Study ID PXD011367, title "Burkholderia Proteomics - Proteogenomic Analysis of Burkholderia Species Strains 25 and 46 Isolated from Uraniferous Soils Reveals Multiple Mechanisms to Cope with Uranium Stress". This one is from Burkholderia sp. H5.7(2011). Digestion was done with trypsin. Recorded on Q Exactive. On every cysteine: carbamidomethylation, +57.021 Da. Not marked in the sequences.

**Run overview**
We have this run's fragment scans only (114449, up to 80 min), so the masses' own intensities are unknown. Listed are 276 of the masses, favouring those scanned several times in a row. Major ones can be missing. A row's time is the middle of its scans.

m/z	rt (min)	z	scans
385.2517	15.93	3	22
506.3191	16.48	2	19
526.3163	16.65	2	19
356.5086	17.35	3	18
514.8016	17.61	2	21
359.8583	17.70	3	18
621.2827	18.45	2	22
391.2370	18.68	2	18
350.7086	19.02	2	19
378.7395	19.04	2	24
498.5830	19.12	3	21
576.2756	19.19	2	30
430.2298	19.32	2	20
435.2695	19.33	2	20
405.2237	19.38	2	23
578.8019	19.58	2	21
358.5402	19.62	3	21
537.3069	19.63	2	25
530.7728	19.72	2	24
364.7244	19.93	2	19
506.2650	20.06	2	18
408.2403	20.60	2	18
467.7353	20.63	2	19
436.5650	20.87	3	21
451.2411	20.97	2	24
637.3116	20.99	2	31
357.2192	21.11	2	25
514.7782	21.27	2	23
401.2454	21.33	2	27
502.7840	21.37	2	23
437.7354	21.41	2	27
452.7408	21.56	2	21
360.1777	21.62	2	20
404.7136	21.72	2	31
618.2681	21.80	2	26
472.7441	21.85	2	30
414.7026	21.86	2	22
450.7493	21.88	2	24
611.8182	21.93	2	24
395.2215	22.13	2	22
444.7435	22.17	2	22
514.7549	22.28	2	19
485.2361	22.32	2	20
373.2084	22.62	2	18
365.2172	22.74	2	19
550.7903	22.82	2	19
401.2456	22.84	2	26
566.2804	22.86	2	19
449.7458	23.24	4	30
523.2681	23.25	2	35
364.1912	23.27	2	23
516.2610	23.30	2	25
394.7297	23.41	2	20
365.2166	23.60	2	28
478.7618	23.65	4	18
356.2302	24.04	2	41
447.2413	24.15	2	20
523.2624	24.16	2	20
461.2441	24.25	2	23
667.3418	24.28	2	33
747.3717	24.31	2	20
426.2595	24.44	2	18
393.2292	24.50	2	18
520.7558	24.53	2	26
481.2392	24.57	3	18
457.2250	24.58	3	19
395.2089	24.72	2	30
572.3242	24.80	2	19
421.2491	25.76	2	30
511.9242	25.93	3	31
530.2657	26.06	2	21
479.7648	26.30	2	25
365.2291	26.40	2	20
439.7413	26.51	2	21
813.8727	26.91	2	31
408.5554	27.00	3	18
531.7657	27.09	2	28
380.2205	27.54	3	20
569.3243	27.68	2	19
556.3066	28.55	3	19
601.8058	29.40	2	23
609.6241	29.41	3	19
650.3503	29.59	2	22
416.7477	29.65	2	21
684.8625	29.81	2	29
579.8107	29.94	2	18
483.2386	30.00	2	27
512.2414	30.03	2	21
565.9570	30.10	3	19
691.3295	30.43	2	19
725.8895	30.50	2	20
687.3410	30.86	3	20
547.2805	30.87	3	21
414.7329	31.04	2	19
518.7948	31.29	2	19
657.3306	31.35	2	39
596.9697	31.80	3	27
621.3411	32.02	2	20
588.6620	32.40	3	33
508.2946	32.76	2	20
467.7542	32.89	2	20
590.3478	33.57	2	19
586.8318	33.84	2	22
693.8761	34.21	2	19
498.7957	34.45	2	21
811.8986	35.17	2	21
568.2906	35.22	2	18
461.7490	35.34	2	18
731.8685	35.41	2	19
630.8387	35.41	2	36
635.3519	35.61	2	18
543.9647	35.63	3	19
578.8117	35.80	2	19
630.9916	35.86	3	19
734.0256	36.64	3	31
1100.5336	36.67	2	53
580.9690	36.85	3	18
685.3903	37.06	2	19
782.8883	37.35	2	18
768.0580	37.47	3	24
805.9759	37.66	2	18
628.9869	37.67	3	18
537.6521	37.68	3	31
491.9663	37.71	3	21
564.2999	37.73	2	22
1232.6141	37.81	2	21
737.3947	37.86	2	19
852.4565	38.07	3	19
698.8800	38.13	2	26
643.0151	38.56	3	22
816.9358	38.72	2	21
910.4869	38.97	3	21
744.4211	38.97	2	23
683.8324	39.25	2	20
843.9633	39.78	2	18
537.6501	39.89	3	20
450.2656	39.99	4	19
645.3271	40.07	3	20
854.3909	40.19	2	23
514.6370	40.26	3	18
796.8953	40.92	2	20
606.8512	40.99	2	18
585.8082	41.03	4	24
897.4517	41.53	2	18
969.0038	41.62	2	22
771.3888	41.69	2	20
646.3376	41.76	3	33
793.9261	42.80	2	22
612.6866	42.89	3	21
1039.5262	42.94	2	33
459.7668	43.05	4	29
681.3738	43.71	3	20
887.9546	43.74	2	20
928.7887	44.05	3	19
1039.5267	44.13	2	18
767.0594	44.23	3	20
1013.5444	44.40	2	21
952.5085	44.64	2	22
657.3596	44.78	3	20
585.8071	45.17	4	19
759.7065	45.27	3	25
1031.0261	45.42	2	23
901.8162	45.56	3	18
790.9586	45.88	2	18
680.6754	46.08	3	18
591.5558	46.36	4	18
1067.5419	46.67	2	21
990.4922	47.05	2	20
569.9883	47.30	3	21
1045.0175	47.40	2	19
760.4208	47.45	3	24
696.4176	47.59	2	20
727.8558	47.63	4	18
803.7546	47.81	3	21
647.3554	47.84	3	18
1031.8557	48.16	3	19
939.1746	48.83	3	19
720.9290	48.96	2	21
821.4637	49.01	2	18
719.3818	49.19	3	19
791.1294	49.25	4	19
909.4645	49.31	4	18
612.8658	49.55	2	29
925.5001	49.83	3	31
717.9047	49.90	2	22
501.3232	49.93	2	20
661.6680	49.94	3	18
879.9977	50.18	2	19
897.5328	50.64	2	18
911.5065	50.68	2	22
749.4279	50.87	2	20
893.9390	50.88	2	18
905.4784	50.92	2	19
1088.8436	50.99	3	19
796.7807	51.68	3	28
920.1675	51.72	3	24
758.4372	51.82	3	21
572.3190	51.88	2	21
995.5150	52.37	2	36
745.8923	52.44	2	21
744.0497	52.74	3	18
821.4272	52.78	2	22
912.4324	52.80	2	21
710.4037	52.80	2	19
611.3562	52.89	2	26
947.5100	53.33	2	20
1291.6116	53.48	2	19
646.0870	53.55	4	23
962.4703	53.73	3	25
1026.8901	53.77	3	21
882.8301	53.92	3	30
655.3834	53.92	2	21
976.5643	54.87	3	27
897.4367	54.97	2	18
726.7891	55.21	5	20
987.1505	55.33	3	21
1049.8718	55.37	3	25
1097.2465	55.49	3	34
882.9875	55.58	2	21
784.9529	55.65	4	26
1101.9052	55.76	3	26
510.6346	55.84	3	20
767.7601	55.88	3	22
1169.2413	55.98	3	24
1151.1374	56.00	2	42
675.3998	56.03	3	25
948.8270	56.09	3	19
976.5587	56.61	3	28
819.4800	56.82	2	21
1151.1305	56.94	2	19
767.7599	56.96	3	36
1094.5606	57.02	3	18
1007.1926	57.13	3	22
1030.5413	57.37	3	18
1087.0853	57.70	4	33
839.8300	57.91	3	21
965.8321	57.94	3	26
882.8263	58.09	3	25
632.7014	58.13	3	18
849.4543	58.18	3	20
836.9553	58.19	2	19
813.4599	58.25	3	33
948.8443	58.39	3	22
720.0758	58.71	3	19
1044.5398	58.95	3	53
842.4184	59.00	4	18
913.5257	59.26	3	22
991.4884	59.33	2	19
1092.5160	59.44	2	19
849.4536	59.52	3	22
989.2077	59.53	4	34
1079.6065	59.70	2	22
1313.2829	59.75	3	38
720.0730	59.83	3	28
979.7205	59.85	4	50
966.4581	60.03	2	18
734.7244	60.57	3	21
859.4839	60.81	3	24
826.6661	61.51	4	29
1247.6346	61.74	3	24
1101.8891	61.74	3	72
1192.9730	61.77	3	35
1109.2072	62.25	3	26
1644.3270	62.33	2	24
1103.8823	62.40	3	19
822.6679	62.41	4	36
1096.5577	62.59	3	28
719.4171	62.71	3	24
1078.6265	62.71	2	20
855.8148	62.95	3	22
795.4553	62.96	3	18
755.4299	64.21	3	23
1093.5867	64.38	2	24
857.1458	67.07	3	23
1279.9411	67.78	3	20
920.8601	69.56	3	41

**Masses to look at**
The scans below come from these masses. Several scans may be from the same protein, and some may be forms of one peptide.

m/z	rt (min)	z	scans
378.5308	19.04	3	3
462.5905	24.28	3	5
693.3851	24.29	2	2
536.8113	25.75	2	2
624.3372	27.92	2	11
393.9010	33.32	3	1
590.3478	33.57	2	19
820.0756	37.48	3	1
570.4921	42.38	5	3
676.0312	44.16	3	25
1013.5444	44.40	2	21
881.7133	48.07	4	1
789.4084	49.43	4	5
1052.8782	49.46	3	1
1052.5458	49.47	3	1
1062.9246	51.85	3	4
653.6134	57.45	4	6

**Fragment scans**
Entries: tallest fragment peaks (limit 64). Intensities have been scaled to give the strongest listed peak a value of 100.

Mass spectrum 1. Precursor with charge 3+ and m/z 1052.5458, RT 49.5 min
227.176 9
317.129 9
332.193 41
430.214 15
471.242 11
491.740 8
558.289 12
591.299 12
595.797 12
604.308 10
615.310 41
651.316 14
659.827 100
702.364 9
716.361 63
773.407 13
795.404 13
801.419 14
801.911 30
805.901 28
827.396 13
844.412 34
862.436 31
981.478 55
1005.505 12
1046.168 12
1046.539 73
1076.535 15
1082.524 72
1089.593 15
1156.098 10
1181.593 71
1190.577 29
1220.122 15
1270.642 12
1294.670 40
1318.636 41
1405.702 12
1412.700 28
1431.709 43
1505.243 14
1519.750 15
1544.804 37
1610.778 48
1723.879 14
Explained peaks:
* 332.193 = y3
* 558.289 = y5
* 615.310 = y6
* 716.361 = y7
* 844.412 = y8
* 981.478 = y9
* 1082.524 = y10
* 1181.593 = y11
* 591.299 = y11++
* 1294.670 = y12
* 1610.778 = y15
* 805.901 = y15++
* 1723.879 = y16
* 862.436 = y16++
* 1005.505 = b8
* 1076.535 = b9
* 1190.577 = b10
* 595.797 = b10++
* 1318.636 = b11
* 659.827 = b11++
* 1431.709 = b12
* 1544.804 = b13
* 801.419 = b14++
* 1156.098 = b20++
* 1220.122 = b21++
* 1270.642 = b22++
* 827.396 = y8-NH3
* 1405.702 = y13-NH3
* 651.316 = b11-NH3++
* 1046.539 = precursor-NH3+++
* 227.176 = int IL
* 317.129 = int GMQ
* 430.214 = int LGMQ
Best candidate: SIEQVREYANQILGMQLVTHQTGPEGQK at M+1, secure, 99%
From: Succinate--CoA ligase [ADP-forming] subunit beta (sucC, A0ABN5CS22, Burkholderia cepacia)

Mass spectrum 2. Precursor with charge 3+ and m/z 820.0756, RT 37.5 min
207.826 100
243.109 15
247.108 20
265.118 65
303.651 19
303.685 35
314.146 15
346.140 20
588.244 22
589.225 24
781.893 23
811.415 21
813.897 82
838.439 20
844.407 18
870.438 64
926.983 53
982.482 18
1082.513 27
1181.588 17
Explained peaks:
* 844.407 = y8
* 1082.513 = y10
* 1181.588 = y11
* 813.897 = y15++
* 870.438 = y16++
* 926.983 = y17++
* 781.893 = y15-CH4SO++
* 838.439 = y16-CH4SO++
* 346.140 = b3-H2O
* 588.244 = b5-H2O
* 589.225 = b5-NH3
* 265.118 = a2
* 243.109 = int NQ
* 314.146 = int ANQ
Best candidate: EYANQILGM[+15.9949]QLVTHQTGPEGQK, probable, 90%
From: Succinate--CoA ligase [ADP-forming] subunit beta (sucC, A0ABN5CS22, Burkholderia cepacia)

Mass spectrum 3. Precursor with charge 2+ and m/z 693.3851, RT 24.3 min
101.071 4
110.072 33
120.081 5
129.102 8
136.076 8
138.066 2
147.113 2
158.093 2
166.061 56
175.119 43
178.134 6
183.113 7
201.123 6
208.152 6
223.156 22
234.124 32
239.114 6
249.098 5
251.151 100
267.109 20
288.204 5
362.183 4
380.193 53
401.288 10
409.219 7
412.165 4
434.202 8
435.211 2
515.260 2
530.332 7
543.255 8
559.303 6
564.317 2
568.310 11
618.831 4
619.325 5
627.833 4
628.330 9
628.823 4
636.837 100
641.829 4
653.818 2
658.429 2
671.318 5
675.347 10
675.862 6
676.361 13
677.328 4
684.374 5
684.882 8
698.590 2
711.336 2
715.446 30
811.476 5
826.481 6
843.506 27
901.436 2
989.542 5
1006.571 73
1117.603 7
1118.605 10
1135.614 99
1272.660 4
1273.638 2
Explained peaks:
* 175.119 = y1
* 288.204 = y2
* 401.288 = y3
* 530.332 = y4
* 658.429 = y5
* 715.446 = y6
* 843.506 = y7
* 1006.571 = y8
* 1135.614 = y9
* 568.310 = y9++
* 1272.660 = y10
* 636.837 = y10++
* 251.151 = b2
* 380.193 = b3
* 543.255 = b4
* 671.318 = b5
* 158.093 = y1-NH3
* 826.481 = y7-NH3
* 989.542 = y8-NH3
* 1117.603 = y9-H2O
* 559.303 = y9-H2O++
* 627.833 = y10-H2O++
* 628.330 = y10-NH3++
* 362.183 = b3-H2O
* 223.156 = a2
* 515.260 = a4
* 684.374 = precursor-H2O++
* 239.114 = int HE-CO
* 249.098 = int HE-H2O
* 267.109 = int HE
* 101.071 = Q immonium
* 110.072 = H immonium
* 136.076 = Y immonium
* 1118.605 = y9-H2O iso1
Best candidate: IHEYQGKEILR, secure, 99%
From: Succinate--CoA ligase [ADP-forming] subunit beta (sucC, A0ABN5CS22, Burkholderia cepacia)

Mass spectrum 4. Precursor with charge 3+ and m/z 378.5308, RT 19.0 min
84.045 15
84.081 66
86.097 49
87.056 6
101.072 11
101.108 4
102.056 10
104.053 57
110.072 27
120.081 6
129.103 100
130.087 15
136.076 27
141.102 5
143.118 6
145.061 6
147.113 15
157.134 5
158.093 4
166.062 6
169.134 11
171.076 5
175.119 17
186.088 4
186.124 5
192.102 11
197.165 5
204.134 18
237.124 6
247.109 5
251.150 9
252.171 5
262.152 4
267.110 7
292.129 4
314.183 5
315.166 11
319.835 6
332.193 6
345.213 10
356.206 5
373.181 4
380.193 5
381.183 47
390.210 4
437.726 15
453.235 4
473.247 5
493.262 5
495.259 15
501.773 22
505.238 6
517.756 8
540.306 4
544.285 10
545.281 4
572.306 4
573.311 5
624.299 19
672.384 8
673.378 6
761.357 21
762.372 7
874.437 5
Explained peaks:
* 147.113 = y1
* 204.134 = y2
* 332.193 = y3
* 495.259 = y4
* 624.299 = y5
* 761.357 = y6
* 381.183 = y6++
* 874.437 = y7
* 437.726 = y7++
* 501.773 = y8++
* 129.103 = y1-H2O
* 130.087 = y1-NH3
* 186.124 = y2-H2O
* 314.183 = y3-H2O
* 315.166 = y3-NH3
* 493.262 = b4-NH3
* 158.093 = int QG-CO
* 186.088 = int QG
* 251.150 = int IH
* 267.110 = int HE
* 292.129 = int YQ
* 380.193 = int IHE
* 84.045 = E-H2O immonium
* 84.081 = K-NH3 immonium
* 86.097 = L/I immonium
* 101.072 = Q immonium
* 101.108 = K immonium
* 102.056 = E immonium
* 104.053 = M immonium
* 110.072 = H immonium
* 136.076 = Y immonium
Best candidate: MKIHEYQGK, secure, 99%
From: Succinate--CoA ligase [ADP-forming] subunit beta (sucC, A0ABN5CS22, Burkholderia cepacia)

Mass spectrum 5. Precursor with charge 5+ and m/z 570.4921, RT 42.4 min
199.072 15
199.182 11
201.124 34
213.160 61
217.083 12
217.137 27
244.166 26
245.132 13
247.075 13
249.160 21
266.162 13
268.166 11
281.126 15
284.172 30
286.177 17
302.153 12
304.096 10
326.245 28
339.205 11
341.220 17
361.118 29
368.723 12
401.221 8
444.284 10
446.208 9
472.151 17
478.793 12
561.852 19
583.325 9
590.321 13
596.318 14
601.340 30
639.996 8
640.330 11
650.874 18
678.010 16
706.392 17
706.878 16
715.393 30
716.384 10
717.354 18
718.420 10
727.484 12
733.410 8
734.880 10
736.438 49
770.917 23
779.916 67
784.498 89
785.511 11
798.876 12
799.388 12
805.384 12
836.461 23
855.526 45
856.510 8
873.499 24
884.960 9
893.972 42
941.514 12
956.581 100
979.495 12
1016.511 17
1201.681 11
Explained peaks:
* 284.172 = y2
* 736.438 = y6
* 368.723 = y6++
* 873.499 = y7
* 1201.681 = y10
* 650.874 = y11++
* 715.393 = y12++
* 779.916 = y13++
* 836.461 = y14++
* 893.972 = y15++
* 596.318 = y15+++
* 639.996 = y16+++
* 1016.511 = y18++
* 678.010 = y18+++
* 213.160 = b2
* 326.245 = b3
* 601.340 = b6
* 266.162 = y2-H2O
* 718.420 = y6-H2O
* 706.392 = y12-H2O++
* 706.878 = y12-NH3++
* 770.917 = y13-H2O++
* 884.960 = y15-H2O++
* 979.495 = y17-NH3++
* 583.325 = b6-H2O
* 199.072 = int SE-H2O
* 217.083 = int SE
* 217.137 = int LM-CO
* 245.132 = int LM
* 247.075 = int MD
* 302.153 = int LMG
* 304.096 = int GMD
* 361.118 = int GGMD
* 401.221 = int VLMG
* 640.330 = y16+++ iso1
Best candidate: IVLMGSSEGGMDIEEVAEKHPELIHK, secure, 99%
From: Succinate--CoA ligase [ADP-forming] subunit beta (sucC, A0ABN5CS22, Burkholderia cepacia)
Likely also present: AITAGGLLSLPK (2+), giving y2 244.166, b3 286.177, y4 444.284, y8 784.498, y9 855.526, y10 956.581

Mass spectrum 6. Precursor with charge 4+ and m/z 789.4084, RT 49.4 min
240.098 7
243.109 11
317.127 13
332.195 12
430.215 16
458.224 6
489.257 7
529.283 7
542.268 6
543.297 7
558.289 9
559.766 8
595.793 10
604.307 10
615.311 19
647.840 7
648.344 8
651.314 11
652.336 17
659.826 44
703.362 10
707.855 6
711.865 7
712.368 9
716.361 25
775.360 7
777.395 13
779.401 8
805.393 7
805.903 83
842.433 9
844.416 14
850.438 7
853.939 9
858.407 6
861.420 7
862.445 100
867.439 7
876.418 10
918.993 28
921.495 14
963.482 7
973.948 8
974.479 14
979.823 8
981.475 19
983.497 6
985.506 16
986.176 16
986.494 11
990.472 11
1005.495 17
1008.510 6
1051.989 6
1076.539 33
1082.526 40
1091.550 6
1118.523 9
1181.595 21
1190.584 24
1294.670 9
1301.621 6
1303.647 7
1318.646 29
Relative to scan 2, the neutral mass is about 696.40 Da heavier. The peaks in common include that scan's y8, y10 and y11.
Explained peaks:
* 332.195 = y3
* 558.289 = y5
* 615.311 = y6
* 716.361 = y7
* 844.416 = y8
* 981.475 = y9
* 1082.526 = y10
* 1181.595 = y11
* 1294.670 = y12
* 647.840 = y12++
* 711.865 = y13++
* 777.395 = y14++
* 805.903 = y15++
* 862.445 = y16++
* 918.993 = y17++
* 985.506 = y26+++
* 458.224 = b4
* 842.433 = b7
* 1005.495 = b8
* 1076.539 = b9
* 1190.584 = b10
* 595.793 = b10++
* 1318.646 = b11
* 659.826 = b11++
* 963.482 = y9-H2O
* 703.362 = y13-NH3++
* 853.939 = y16-NH3++
* 1301.621 = b11-NH3
* 651.314 = b11-NH3++
* 707.855 = b12-NH3++
* 243.109 = int NQ
* 317.127 = int GMQ
* 430.215 = int LGMQ
* 648.344 = y12++ iso1
* 712.368 = y13++ iso1
Best candidate: SIEQVREYANQILGMQLVTHQTGPEGQK, secure, 99%
From: Succinate--CoA ligase [ADP-forming] subunit beta (sucC, A0ABN5CS22, Burkholderia cepacia)

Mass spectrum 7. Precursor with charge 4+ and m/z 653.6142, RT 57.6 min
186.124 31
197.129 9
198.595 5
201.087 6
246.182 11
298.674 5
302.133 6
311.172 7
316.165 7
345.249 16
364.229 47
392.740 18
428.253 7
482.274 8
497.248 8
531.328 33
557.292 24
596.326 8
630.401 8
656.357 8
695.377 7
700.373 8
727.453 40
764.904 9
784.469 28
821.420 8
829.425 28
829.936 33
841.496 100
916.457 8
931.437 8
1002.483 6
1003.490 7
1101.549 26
Explained peaks:
* 246.182 = y2
* 345.249 = y3
* 531.328 = y4
* 630.401 = y5
* 727.453 = y6
* 364.229 = y6++
* 784.469 = y7
* 392.740 = y7++
* 841.496 = y8
* 186.124 = b2
* 931.437 = b9
* 1002.483 = b10
* 1101.549 = b11
* 700.373 = b14++
* 764.904 = b15++
* 829.425 = b16++
* 656.357 = b13-NH3++
* 197.129 = int PV
* 201.087 = int EA
* 302.133 = int SVD
* 311.172 = int GGPV
* 316.165 = int PAF
* 428.253 = int EAVK
* 482.274 = int PVWV
* 1003.490 = b10 iso1
Best candidate: GKPAFSVDEAVKVAEELGGPVWVVK, secure, 99%
From: Succinate--CoA ligase [ADP-forming] subunit beta (sucC, A0ABN5CS22, Burkholderia cepacia)

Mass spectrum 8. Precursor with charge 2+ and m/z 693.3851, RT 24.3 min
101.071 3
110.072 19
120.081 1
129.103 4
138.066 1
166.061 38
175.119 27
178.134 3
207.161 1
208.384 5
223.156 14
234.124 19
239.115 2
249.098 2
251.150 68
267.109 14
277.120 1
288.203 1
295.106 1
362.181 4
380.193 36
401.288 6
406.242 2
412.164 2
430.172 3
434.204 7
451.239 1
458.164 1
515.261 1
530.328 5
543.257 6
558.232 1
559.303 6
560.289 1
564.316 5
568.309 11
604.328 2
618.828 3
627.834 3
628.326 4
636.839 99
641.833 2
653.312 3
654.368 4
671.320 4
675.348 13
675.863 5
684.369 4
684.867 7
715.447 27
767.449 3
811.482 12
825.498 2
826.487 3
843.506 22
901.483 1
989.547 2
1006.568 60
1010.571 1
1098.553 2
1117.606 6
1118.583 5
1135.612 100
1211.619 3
The same precursor as scan 3 and at about the same time. Recurring here: that scan's y3, y4, y6, y7, y8, y9, y9++ and y10++.
Explained peaks:
* 175.119 = y1
* 288.203 = y2
* 401.288 = y3
* 530.328 = y4
* 715.447 = y6
* 843.506 = y7
* 1006.568 = y8
* 1135.612 = y9
* 568.309 = y9++
* 636.839 = y10++
* 251.150 = b2
* 380.193 = b3
* 543.257 = b4
* 671.320 = b5
* 1098.553 = b9
* 825.498 = y7-H2O
* 989.547 = y8-NH3
* 1117.606 = y9-H2O
* 1118.583 = y9-NH3
* 559.303 = y9-H2O++
* 627.834 = y10-H2O++
* 628.326 = y10-NH3++
* 362.181 = b3-H2O
* 223.156 = a2
* 515.261 = a4
* 684.369 = precursor-H2O++
* 684.867 = precursor-NH3++
* 239.115 = int HE-CO
* 249.098 = int HE-H2O
* 267.109 = int HE
* 412.164 = int HEY-H2O
* 430.172 = int HEY
* 558.232 = int HEYQ
* 101.071 = Q immonium
* 110.072 = H immonium
Best candidate: IHEYQGKEILR, secure, 99%
From: Succinate--CoA ligase [ADP-forming] subunit beta (sucC, A0ABN5CS22, Burkholderia cepacia)

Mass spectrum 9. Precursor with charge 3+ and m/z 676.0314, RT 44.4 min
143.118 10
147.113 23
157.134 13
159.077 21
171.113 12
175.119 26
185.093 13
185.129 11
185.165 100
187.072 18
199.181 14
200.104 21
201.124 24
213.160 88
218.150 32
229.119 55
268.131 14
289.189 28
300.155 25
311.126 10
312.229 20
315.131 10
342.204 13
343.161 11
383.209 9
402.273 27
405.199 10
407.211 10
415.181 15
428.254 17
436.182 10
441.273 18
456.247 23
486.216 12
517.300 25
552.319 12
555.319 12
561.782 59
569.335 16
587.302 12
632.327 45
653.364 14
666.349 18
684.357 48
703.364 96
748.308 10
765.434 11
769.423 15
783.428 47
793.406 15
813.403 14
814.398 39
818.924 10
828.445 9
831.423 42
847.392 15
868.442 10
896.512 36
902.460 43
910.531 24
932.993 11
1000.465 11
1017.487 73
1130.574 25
Explained peaks:
* 147.113 = y1
* 218.150 = y2
* 289.189 = y3
* 402.273 = y4
* 517.300 = y5
* 632.327 = y6
* 703.364 = y7
* 831.423 = y8
* 902.460 = y9
* 1017.487 = y10
* 1130.574 = y11
* 793.406 = y16++
* 213.160 = b2
* 312.229 = b3
* 441.273 = b4
* 783.428 = b8
* 896.512 = b9
* 201.124 = y2-NH3
* 814.398 = y8-NH3
* 407.211 = y8-H2O++
* 1000.465 = y10-NH3
* 185.165 = a2
* 143.118 = int GL-CO
* 157.134 = int LA-CO
* 159.077 = int TG
* 171.113 = int GL
* 185.093 = int PS
* 185.129 = int LA
* 187.072 = int DA
* 200.104 = int AQ
* 229.119 = int VE
* 300.155 = int LDA
* 315.131 = int DAQ
* 342.204 = int IVE
* 343.161 = int PSTG
* 415.181 = int EPST
* 456.247 = int PSTGL
* 569.335 = int PSTGLL
Best candidate: VIVEPSTGLLDAQADDLAAK, secure, 99%
From: Succinate--CoA ligase [ADP-forming] subunit beta (sucC, A0ABN5CS22, Burkholderia cepacia)

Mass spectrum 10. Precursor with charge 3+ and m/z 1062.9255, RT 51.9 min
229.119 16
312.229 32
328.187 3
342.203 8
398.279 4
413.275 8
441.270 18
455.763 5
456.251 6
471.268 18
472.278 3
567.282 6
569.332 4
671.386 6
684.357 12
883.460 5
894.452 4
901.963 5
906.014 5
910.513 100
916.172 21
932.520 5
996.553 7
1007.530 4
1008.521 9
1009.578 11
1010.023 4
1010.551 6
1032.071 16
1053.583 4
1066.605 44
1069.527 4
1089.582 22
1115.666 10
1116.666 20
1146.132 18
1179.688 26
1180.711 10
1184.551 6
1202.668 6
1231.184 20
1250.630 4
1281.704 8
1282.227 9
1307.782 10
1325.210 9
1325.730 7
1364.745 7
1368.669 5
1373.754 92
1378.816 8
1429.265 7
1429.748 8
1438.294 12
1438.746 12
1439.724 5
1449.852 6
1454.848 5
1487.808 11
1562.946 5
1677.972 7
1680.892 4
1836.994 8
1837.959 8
Relative to scan 9, the neutral mass is about 1160.68 Da heavier. The peaks in common include that scan's b3 and b4. Shifted by that mass: scan 9's y1 to 1307.782 (y13 here), y2 to 1378.816 (y14 here), y3 to 1449.852 (y15 here), y4 to 1562.946 (y16 here), y5 to 1677.972 (y17 here).
Explained peaks:
* 471.268 = y4
* 671.386 = y6
* 910.513 = y9
* 455.763 = y9++
* 1066.605 = y11
* 1179.688 = y12
* 1307.782 = y13
* 1378.816 = y14
* 1449.852 = y15
* 1562.946 = y16
* 1677.972 = y17
* 932.520 = y19++
* 996.553 = y20++
* 1032.071 = y21++
* 1146.132 = y23++
* 1202.668 = y24++
* 1231.184 = y25++
* 1281.704 = y26++
* 1325.210 = y27++
* 1373.754 = y28++
* 1487.808 = y30++
* 312.229 = b3
* 441.270 = b4
* 1089.582 = b22++
* 1364.745 = y28-H2O++
* 1429.265 = y29-H2O++
* 1429.748 = y29-NH3++
* 413.275 = a4
* 229.119 = int VE
* 342.203 = int IVE
* 398.279 = int KIGV
* 569.332 = int PSTGLL
Best candidate: VIVEPSTGLLDAQADDLAAKIGVPAASIPQAR, secure, 99%
From: Succinate--CoA ligase [ADP-forming] subunit beta (sucC, A0ABN5CS22, Burkholderia cepacia)

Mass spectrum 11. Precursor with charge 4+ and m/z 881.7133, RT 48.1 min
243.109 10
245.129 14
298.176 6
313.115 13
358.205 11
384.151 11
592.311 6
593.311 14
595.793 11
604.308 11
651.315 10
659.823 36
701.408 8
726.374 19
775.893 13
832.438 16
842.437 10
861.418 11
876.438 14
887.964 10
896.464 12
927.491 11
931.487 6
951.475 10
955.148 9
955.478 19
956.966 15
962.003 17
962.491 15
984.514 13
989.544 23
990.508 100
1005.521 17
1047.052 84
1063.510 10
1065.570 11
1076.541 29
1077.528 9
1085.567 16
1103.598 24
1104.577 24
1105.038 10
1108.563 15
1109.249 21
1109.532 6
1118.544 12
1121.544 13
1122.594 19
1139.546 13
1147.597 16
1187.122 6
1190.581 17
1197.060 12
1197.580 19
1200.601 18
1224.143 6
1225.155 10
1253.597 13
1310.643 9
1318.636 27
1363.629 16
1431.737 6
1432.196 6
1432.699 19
Relative to scan 6, this peptide measures about 369.22 Da heavier. Shared peaks include that scan's b7, b9, b10, b10++, b11 and b11++. Shifted by that mass, divided by the ion's charge: that scan's y3 to 701.408 (y6 here), y5 to 927.491 (y8 here), y6 to 984.514 (y9 here), y7 to 1085.567 (y10 here), y12++ to 832.438 (y15++ here).
Explained peaks:
* 701.408 = y6
* 927.491 = y8
* 984.514 = y9
* 1085.567 = y10
* 726.374 = y13++
* 775.893 = y14++
* 832.438 = y15++
* 896.464 = y16++
* 962.003 = y17++
* 990.508 = y18++
* 1047.052 = y19++
* 1103.598 = y20++
* 1065.570 = y28+++
* 1108.563 = y29+++
* 842.437 = b7
* 1076.541 = b9
* 1190.581 = b10
* 595.793 = b10++
* 1318.636 = b11
* 659.823 = b11++
* 1431.737 = b12
* 887.964 = y16-NH3++
* 651.315 = b11-NH3++
* 1147.597 = b20-NH3++
* 1432.196 = b26-NH3++
* 243.109 = int NQ
* 1432.699 = b26-NH3++ iso1
Best candidate: SIEQVREYANQILGMQLVTHQTGPEGQKVNR, secure, 99%
From: Succinate--CoA ligase [ADP-forming] subunit beta (sucC, A0ABN5CS22, Burkholderia cepacia)

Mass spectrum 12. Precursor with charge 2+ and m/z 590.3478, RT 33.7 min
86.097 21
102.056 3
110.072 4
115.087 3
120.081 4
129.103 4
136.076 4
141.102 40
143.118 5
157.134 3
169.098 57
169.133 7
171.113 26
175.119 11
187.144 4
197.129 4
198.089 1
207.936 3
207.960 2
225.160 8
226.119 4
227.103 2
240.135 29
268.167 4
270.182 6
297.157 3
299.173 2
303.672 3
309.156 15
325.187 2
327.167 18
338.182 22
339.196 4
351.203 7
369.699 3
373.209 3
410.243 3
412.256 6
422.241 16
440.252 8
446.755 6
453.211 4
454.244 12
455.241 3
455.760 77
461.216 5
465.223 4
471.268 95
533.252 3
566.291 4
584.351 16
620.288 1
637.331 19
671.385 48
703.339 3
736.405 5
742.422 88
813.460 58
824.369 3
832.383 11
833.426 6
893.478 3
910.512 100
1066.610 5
Compared with scan 10, the neutral mass is about 2007.07 Da lighter. Shared peaks include scan 10's y4, y6, y9, y9++ and y11.
Explained peaks:
* 175.119 = y1
* 471.268 = y4
* 584.351 = y5
* 671.385 = y6
* 742.422 = y7
* 813.460 = y8
* 910.512 = y9
* 455.760 = y9++
* 1066.610 = y11
* 171.113 = b2
* 270.182 = b3
* 454.244 = y4-NH3
* 893.478 = y9-NH3
* 446.755 = y9-H2O++
* 143.118 = a2
* 141.102 = int PA-CO
* 169.098 = int PA
* 169.133 = int VP-CO
* 197.129 = int VP
* 226.119 = int PQ
* 240.135 = int PAA
* 268.167 = int VPA
* 297.157 = int PQA
* 325.187 = int GVPA
* 327.167 = int PAAS
* 410.243 = int IPQA
* 440.252 = int PAASI
* 86.097 = L/I immonium
Best candidate: IGVPAASIPQAR, secure, 99%
From: Succinate--CoA ligase [ADP-forming] subunit beta (sucC, A0ABN5CS22, Burkholderia cepacia)

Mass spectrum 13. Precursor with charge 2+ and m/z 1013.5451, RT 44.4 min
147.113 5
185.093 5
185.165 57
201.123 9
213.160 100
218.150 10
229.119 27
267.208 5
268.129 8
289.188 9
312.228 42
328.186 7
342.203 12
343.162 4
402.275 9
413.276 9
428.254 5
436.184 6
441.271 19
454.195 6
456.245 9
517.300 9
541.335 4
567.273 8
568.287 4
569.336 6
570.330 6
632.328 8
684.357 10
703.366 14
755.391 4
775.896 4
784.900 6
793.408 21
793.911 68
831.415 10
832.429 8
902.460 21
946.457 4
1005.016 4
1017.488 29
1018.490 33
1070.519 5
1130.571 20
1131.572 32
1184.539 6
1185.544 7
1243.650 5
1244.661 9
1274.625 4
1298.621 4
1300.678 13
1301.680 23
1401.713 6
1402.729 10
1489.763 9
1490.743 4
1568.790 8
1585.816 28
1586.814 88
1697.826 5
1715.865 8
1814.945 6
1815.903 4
Same neutral mass as scan 9, at another charge and at about the same time. Shared peaks include that scan's y5, y6, y7, y8, y9, y10, y11 and y16++.
Explained peaks:
* 147.113 = y1
* 218.150 = y2
* 289.188 = y3
* 402.275 = y4
* 517.300 = y5
* 632.328 = y6
* 703.366 = y7
* 831.415 = y8
* 902.460 = y9
* 1017.488 = y10
* 1130.571 = y11
* 1243.650 = y12
* 1300.678 = y13
* 1401.713 = y14
* 1585.816 = y16
* 793.408 = y16++
* 213.160 = b2
* 312.228 = b3
* 441.271 = b4
* 201.123 = y2-NH3
* 1568.790 = y16-NH3
* 784.900 = y16-NH3++
* 1697.826 = y17-NH3
* 185.165 = a2
* 413.276 = a4
* 1005.016 = precursor-NH3++
* 185.093 = int PS
* 229.119 = int VE
* 342.203 = int IVE
* 343.162 = int PSTG
* 456.245 = int PSTGL
* 1018.490 = y10 iso1
Best candidate: VIVEPSTGLLDAQADDLAAK, secure, 99%
From: Succinate--CoA ligase [ADP-forming] subunit beta (sucC, A0ABN5CS22, Burkholderia cepacia)

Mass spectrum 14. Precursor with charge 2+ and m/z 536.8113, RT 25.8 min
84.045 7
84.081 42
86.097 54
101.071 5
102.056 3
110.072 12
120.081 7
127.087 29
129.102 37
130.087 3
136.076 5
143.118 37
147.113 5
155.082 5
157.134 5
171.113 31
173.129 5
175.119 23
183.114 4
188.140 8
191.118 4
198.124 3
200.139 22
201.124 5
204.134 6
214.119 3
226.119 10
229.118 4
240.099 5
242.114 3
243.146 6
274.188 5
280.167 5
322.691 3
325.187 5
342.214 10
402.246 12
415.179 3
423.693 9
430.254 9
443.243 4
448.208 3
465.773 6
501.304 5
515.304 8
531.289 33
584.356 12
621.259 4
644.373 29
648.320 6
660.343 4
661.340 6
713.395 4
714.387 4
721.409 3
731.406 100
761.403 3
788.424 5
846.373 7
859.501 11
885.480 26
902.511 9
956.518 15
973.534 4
Explained peaks: none
Best candidate: no confident match

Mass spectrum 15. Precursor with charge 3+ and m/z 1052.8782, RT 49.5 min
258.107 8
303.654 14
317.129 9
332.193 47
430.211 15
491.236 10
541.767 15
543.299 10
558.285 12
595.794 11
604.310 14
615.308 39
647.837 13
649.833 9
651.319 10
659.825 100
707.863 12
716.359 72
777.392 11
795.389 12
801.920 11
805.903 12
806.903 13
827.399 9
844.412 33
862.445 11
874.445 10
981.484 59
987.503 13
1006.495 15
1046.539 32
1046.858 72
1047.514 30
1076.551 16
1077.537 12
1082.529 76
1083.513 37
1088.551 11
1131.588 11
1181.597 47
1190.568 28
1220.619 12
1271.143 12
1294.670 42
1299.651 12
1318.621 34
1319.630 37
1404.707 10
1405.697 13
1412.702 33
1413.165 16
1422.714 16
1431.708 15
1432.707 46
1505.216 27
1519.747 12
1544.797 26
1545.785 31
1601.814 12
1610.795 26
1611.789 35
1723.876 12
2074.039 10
Explained peaks:
* 332.193 = y3
* 558.285 = y5
* 615.308 = y6
* 716.359 = y7
* 844.412 = y8
* 981.484 = y9
* 491.236 = y9++
* 1082.529 = y10
* 541.767 = y10++
* 1181.597 = y11
* 1294.670 = y12
* 647.837 = y12++
* 1422.714 = y13
* 777.392 = y14++
* 1610.795 = y15
* 805.903 = y15++
* 1723.876 = y16
* 862.445 = y16++
* 1299.651 = y23++
* 1076.551 = b9
* 1190.568 = b10
* 595.794 = b10++
* 1318.621 = b11
* 659.825 = b11++
* 1431.708 = b12
* 1544.797 = b13
* 1601.814 = b14
* 987.503 = b17++
* 827.399 = y8-NH3
* 1404.707 = y13-H2O
* 1405.697 = y13-NH3
* 651.319 = b11-NH3++
* 707.863 = b12-NH3++
* 1046.539 = precursor-NH3+++
* 258.107 = int EQ
* 317.129 = int GMQ
* 430.211 = int LGMQ
* 1319.630 = b11 iso1
* 1432.707 = b12 iso1
* 1611.789 = y15 iso1
Best candidate: SIEQVREYANQILGMQLVTHQTGPEGQK at M+2, secure, 98%
From: Succinate--CoA ligase [ADP-forming] subunit beta (sucC, A0ABN5CS22, Burkholderia cepacia)

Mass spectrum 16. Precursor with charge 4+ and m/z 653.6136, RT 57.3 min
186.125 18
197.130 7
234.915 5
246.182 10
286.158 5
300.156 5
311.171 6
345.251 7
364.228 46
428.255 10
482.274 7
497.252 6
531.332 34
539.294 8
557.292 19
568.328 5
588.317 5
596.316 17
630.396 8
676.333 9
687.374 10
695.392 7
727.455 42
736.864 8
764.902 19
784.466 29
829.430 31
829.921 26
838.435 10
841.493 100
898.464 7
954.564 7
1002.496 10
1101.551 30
Same precursor as scan 7 and at about the same time. The peaks in common include scan 7's y2, y3, y4, y5, y6, y6++, y7 and y8.
Explained peaks:
* 246.182 = y2
* 345.251 = y3
* 531.332 = y4
* 630.396 = y5
* 727.455 = y6
* 364.228 = y6++
* 784.466 = y7
* 841.493 = y8
* 954.564 = y9
* 186.125 = b2
* 588.317 = b6
* 687.374 = b7
* 1002.496 = b10
* 1101.551 = b11
* 764.902 = b15++
* 829.430 = b16++
* 197.130 = int PV
* 286.158 = int VW
* 300.156 = int EAV
* 311.171 = int GGPV
* 482.274 = int PVWV
Best candidate: GKPAFSVDEAVKVAEELGGPVWVVK, secure, 99%
From: Succinate--CoA ligase [ADP-forming] subunit beta (sucC, A0ABN5CS22, Burkholderia cepacia)

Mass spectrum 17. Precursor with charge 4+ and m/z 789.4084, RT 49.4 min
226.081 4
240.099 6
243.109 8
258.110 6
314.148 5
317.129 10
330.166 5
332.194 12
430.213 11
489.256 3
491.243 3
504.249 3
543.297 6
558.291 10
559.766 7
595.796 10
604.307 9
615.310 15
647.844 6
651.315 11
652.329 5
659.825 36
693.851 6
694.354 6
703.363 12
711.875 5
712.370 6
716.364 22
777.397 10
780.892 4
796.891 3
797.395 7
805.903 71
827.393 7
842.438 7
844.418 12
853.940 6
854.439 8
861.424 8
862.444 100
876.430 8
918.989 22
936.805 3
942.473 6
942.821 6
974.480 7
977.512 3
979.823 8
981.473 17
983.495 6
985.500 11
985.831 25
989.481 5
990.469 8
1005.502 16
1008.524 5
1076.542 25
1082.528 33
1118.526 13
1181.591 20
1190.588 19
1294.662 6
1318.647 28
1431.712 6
The same precursor as scan 6 and at about the same time. The peaks in common include that scan's y12, y12++, y13++, y14++, y15++, y16++, y17++ and y26+++.
Explained peaks:
* 332.194 = y3
* 558.291 = y5
* 615.310 = y6
* 716.364 = y7
* 844.418 = y8
* 981.473 = y9
* 491.243 = y9++
* 1082.528 = y10
* 1181.591 = y11
* 1294.662 = y12
* 647.844 = y12++
* 711.875 = y13++
* 777.397 = y14++
* 805.903 = y15++
* 862.444 = y16++
* 918.989 = y17++
* 942.473 = y25+++
* 985.500 = y26+++
* 330.166 = b3
* 842.438 = b7
* 1005.502 = b8
* 1076.542 = b9
* 1190.588 = b10
* 595.796 = b10++
* 1318.647 = b11
* 659.825 = b11++
* 1431.712 = b12
* 827.393 = y8-NH3
* 703.363 = y13-NH3++
* 796.891 = y15-H2O++
* 797.395 = y15-NH3++
* 853.940 = y16-NH3++
* 651.315 = b11-NH3++
* 977.512 = a8
* 240.099 = int EQ-H2O
* 243.109 = int NQ
* 258.110 = int EQ
* 314.148 = int ANQ
* 317.129 = int GMQ
* 430.213 = int LGMQ
* 712.370 = y13++ iso1
* 854.439 = y16-NH3++ iso1
* 985.831 = y26+++ iso1
Best candidate: SIEQVREYANQILGMQLVTHQTGPEGQK, secure, 99%
From: Succinate--CoA ligase [ADP-forming] subunit beta (sucC, A0ABN5CS22, Burkholderia cepacia)

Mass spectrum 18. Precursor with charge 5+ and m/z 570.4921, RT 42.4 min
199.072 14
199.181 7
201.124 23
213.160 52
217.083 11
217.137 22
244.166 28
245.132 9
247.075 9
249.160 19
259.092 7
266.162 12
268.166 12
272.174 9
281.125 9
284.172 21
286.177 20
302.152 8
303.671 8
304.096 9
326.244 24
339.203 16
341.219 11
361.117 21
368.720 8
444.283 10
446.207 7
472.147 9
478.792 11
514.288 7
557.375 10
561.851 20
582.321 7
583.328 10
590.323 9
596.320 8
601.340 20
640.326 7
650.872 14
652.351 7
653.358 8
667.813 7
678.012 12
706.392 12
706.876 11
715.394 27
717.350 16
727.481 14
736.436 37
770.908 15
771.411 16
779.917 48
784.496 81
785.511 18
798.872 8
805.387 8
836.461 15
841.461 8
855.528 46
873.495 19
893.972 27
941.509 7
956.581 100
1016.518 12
Same precursor as scan 5 and at about the same time. Shared peaks include scan 5's y11++, y12++, y13++, y14++, y15++, y15+++, y18++ and y18+++.
Explained peaks:
* 284.172 = y2
* 736.436 = y6
* 368.720 = y6++
* 873.495 = y7
* 650.872 = y11++
* 715.394 = y12++
* 779.917 = y13++
* 836.461 = y14++
* 893.972 = y15++
* 596.320 = y15+++
* 1016.518 = y18++
* 678.012 = y18+++
* 213.160 = b2
* 326.244 = b3
* 601.340 = b6
* 266.162 = y2-H2O
* 706.392 = y12-H2O++
* 706.876 = y12-NH3++
* 770.908 = y13-H2O++
* 583.328 = b6-H2O
* 302.152 = int LMG
* 304.096 = int GMD
* 361.117 = int GGMD
* 771.411 = y13-H2O++ iso1
Best candidate: IVLMGSSEGGMDIEEVAEKHPELIHK, probable, 90%
From: Succinate--CoA ligase [ADP-forming] subunit beta (sucC, A0ABN5CS22, Burkholderia cepacia)
Likely also present: AITAGGLLSLPK (2+), giving y2 244.166, b3 286.177, y4 444.283, y8 784.496, y9 855.528, y10 956.581

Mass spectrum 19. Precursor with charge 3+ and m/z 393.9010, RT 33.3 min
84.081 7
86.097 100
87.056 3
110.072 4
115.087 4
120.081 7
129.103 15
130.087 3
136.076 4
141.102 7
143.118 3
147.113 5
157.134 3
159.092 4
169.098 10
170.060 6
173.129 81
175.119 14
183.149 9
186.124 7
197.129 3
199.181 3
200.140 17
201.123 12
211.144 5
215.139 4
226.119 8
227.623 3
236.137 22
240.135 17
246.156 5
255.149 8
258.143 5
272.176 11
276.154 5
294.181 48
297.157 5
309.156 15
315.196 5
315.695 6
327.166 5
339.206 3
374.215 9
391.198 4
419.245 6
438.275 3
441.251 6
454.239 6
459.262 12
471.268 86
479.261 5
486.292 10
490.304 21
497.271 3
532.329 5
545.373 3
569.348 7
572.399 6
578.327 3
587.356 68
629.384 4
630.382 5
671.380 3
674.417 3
Same neutral mass as scan 12, at another charge and at about the same time. Recurring here: that scan's y1, y4 and y6.
Explained peaks:
* 175.119 = y1
* 246.156 = y2
* 374.215 = y3
* 471.268 = y4
* 236.137 = y4++
* 671.380 = y6
* 438.275 = b5
* 454.239 = y4-NH3
* 227.623 = y4-NH3++
* 578.327 = b7-H2O
* 143.118 = a2
* 240.135 = int PAA
* 297.157 = int PQA
* 327.166 = int PAAS
* 339.206 = int IPQ
* 86.097 = L/I immonium
Best candidate: IGVPAASIPQAR, secure, 99%
From: Succinate--CoA ligase [ADP-forming] subunit beta (sucC, A0ABN5CS22, Burkholderia cepacia)

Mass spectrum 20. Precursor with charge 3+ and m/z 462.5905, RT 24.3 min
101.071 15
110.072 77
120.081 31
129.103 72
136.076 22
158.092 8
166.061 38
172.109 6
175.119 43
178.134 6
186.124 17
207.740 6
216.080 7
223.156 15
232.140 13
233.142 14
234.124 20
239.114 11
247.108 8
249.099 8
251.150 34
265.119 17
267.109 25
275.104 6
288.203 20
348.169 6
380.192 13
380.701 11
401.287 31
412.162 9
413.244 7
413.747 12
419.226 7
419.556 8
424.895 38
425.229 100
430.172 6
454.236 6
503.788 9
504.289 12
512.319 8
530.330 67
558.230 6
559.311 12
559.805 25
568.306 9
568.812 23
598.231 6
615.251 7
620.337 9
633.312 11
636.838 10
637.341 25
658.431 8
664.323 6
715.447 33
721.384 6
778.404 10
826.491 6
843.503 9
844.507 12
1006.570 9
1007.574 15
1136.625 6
The same neutral mass as scan 3, at another charge and at about the same time. The peaks in common include that scan's y3, y4, y5, y6, y7, y8, y9++ and y10++.
Explained peaks:
* 175.119 = y1
* 288.203 = y2
* 401.287 = y3
* 530.330 = y4
* 658.431 = y5
* 715.447 = y6
* 843.503 = y7
* 1006.570 = y8
* 503.788 = y8++
* 568.306 = y9++
* 636.838 = y10++
* 424.895 = y10+++
* 251.150 = b2
* 380.192 = b3
* 158.092 = y1-NH3
* 512.319 = y4-H2O
* 413.747 = y7-NH3++
* 233.142 = b2-H2O
* 223.156 = a2
* 186.124 = int GK
* 239.114 = int HE-CO
* 249.099 = int HE-H2O
* 267.109 = int HE
* 412.162 = int HEY-H2O
* 430.172 = int HEY
* 558.230 = int HEYQ
* 101.071 = Q immonium
* 110.072 = H immonium
* 136.076 = Y immonium
Best candidate: IHEYQGKEILR, secure, 99%
From: Succinate--CoA ligase [ADP-forming] subunit beta (sucC, A0ABN5CS22, Burkholderia cepacia)

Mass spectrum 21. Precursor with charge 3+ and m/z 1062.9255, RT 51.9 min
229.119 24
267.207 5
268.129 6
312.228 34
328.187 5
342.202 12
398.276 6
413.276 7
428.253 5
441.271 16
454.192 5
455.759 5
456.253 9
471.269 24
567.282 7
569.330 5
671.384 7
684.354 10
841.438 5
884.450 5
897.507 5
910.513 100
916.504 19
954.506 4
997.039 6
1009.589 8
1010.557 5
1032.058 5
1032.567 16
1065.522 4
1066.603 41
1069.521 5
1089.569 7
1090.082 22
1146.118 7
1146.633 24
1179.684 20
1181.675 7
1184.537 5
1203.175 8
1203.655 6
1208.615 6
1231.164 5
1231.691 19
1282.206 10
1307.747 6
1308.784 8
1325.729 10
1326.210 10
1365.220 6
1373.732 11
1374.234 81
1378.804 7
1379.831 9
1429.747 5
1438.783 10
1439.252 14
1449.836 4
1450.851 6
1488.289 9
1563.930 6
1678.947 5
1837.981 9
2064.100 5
Same precursor as scan 10 and at about the same time. Recurring here: scan 10's y11, y12, y14, y15, y21++, y23++, y25++ and y28++.
Explained peaks:
* 471.269 = y4
* 671.384 = y6
* 910.513 = y9
* 455.759 = y9++
* 1066.603 = y11
* 1179.684 = y12
* 1378.804 = y14
* 1449.836 = y15
* 1032.058 = y21++
* 1146.118 = y23++
* 1231.164 = y25++
* 1373.732 = y28++
* 312.228 = b3
* 441.271 = b4
* 1009.589 = b10
* 1089.569 = b22++
* 1365.220 = y28-NH3++
* 1429.747 = y29-NH3++
* 413.276 = a4
* 229.119 = int VE
* 342.202 = int IVE
* 398.276 = int KIGV
* 569.330 = int PSTGLL
* 1450.851 = y15 iso1
Best candidate: VIVEPSTGLLDAQADDLAAKIGVPAASIPQAR, probable, 90%
From: Succinate--CoA ligase [ADP-forming] subunit beta (sucC, A0ABN5CS22, Burkholderia cepacia)

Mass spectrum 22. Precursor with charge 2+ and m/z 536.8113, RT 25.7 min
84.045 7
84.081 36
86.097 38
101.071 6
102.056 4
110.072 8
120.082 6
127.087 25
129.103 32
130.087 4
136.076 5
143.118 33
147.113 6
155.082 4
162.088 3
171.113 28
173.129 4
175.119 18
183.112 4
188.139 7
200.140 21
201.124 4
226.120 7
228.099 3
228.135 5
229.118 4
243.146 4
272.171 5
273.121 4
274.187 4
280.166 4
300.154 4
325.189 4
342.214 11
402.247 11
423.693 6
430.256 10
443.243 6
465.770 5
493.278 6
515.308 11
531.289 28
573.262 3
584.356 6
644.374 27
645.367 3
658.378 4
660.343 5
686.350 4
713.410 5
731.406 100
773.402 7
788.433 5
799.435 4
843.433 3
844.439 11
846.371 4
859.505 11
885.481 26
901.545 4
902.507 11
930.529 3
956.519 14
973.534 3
Explained peaks:
* 175.119 = y1
* 274.187 = y2
* 402.247 = y3
* 531.289 = y4
* 644.374 = y5
* 731.406 = y6
* 902.507 = y7
* 171.113 = b2
* 342.214 = b3
* 799.435 = b7
* 885.481 = y7-NH3
* 443.243 = y7-NH3++
* 956.519 = y8-NH3
* 325.189 = b3-NH3
* 143.118 = a2
* 173.129 = int SI-CO
* 183.112 = int SI-H2O
* 200.140 = int QV-CO
* 201.124 = int SI
* 228.135 = int QV
* 243.146 = int AK[+43.0058]
* 84.045 = E-H2O immonium
* 86.097 = L/I immonium
* 101.071 = Q immonium
* 102.056 = E immonium
Best candidate: VAK[+43.0058]SIEQVR, probable, 85% or [+43.0058]-VAKSIEQVR, outside chance, 5%
From: Succinate--CoA ligase [ADP-forming] subunit beta (sucC, A0ABN5CS22, Burkholderia cepacia)

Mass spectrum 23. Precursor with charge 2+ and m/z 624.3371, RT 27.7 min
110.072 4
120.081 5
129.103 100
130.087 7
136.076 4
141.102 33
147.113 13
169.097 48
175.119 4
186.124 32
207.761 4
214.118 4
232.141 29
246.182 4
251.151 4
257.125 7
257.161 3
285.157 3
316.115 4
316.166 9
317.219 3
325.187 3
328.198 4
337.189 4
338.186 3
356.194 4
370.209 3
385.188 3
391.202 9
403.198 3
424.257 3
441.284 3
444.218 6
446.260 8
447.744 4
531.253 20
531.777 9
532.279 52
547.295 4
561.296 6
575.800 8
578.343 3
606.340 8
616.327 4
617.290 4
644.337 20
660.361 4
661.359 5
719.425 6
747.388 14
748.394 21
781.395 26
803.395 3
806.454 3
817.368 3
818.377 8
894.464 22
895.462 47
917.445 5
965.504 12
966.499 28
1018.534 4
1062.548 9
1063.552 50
Explained peaks:
* 147.113 = y1
* 246.182 = y2
* 317.219 = y3
* 446.260 = y4
* 660.361 = y6
* 747.388 = y7
* 894.464 = y8
* 965.504 = y9
* 1062.548 = y10
* 531.777 = y10++
* 186.124 = b2
* 129.103 = y1-H2O
* 130.087 = y1-NH3
* 169.097 = b2-NH3
* 337.189 = b4-NH3
* 316.115 = int DEA
* 316.166 = int PAF
* 403.198 = int PAFS
* 617.290 = int PAFSVD
* 120.081 = F immonium
Best candidate: GKPAFSVDEAVK, secure, 99%
From: Succinate--CoA ligase [ADP-forming] subunit beta (sucC, A0ABN5CS22, Burkholderia cepacia)

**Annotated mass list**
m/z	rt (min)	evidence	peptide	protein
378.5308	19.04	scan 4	MKIHEYQGK	sucC
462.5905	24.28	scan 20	IHEYQGKEILR	sucC
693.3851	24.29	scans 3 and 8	IHEYQGKEILR	sucC
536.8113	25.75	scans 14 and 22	VAK[+43.0058]SIEQVR (site uncertain)	sucC
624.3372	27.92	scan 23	GKPAFSVDEAVK	sucC
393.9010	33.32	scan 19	IGVPAASIPQAR	sucC
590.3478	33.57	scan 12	IGVPAASIPQAR	sucC
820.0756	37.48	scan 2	EYANQILGM[+15.9949]QLVTHQTGPEGQK	sucC
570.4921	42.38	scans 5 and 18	IVLMGSSEGGMDIEEVAEKHPELIHK	sucC
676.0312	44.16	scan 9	VIVEPSTGLLDAQADDLAAK	sucC
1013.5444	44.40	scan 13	VIVEPSTGLLDAQADDLAAK	sucC
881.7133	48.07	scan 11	SIEQVREYANQILGMQLVTHQTGPEGQKVNR	sucC
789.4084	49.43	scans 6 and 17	SIEQVREYANQILGMQLVTHQTGPEGQK	sucC
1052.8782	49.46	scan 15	SIEQVREYANQILGMQLVTHQTGPEGQK at M+2	sucC
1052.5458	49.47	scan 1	SIEQVREYANQILGMQLVTHQTGPEGQK at M+1	sucC
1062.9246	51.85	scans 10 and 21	VIVEPSTGLLDAQADDLAAKIGVPAASIPQAR	sucC
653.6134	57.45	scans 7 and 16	GKPAFSVDEAVKVAEELGGPVWVVK	sucC

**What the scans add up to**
- Scans 1, 2, 3, 4, 5, 6, 7, 8, 9, 10, 11, 12, 13, 15, 16, 17, 18, 19, 20, 21, 22 and 23: 12 peptides of Succinate--CoA ligase [ADP-forming] subunit beta (sucC, A0ABN5CS22, Burkholderia cepacia). These scans cover residues 1-13, 22-46, 62-95 and 121-178 of its 388 residues.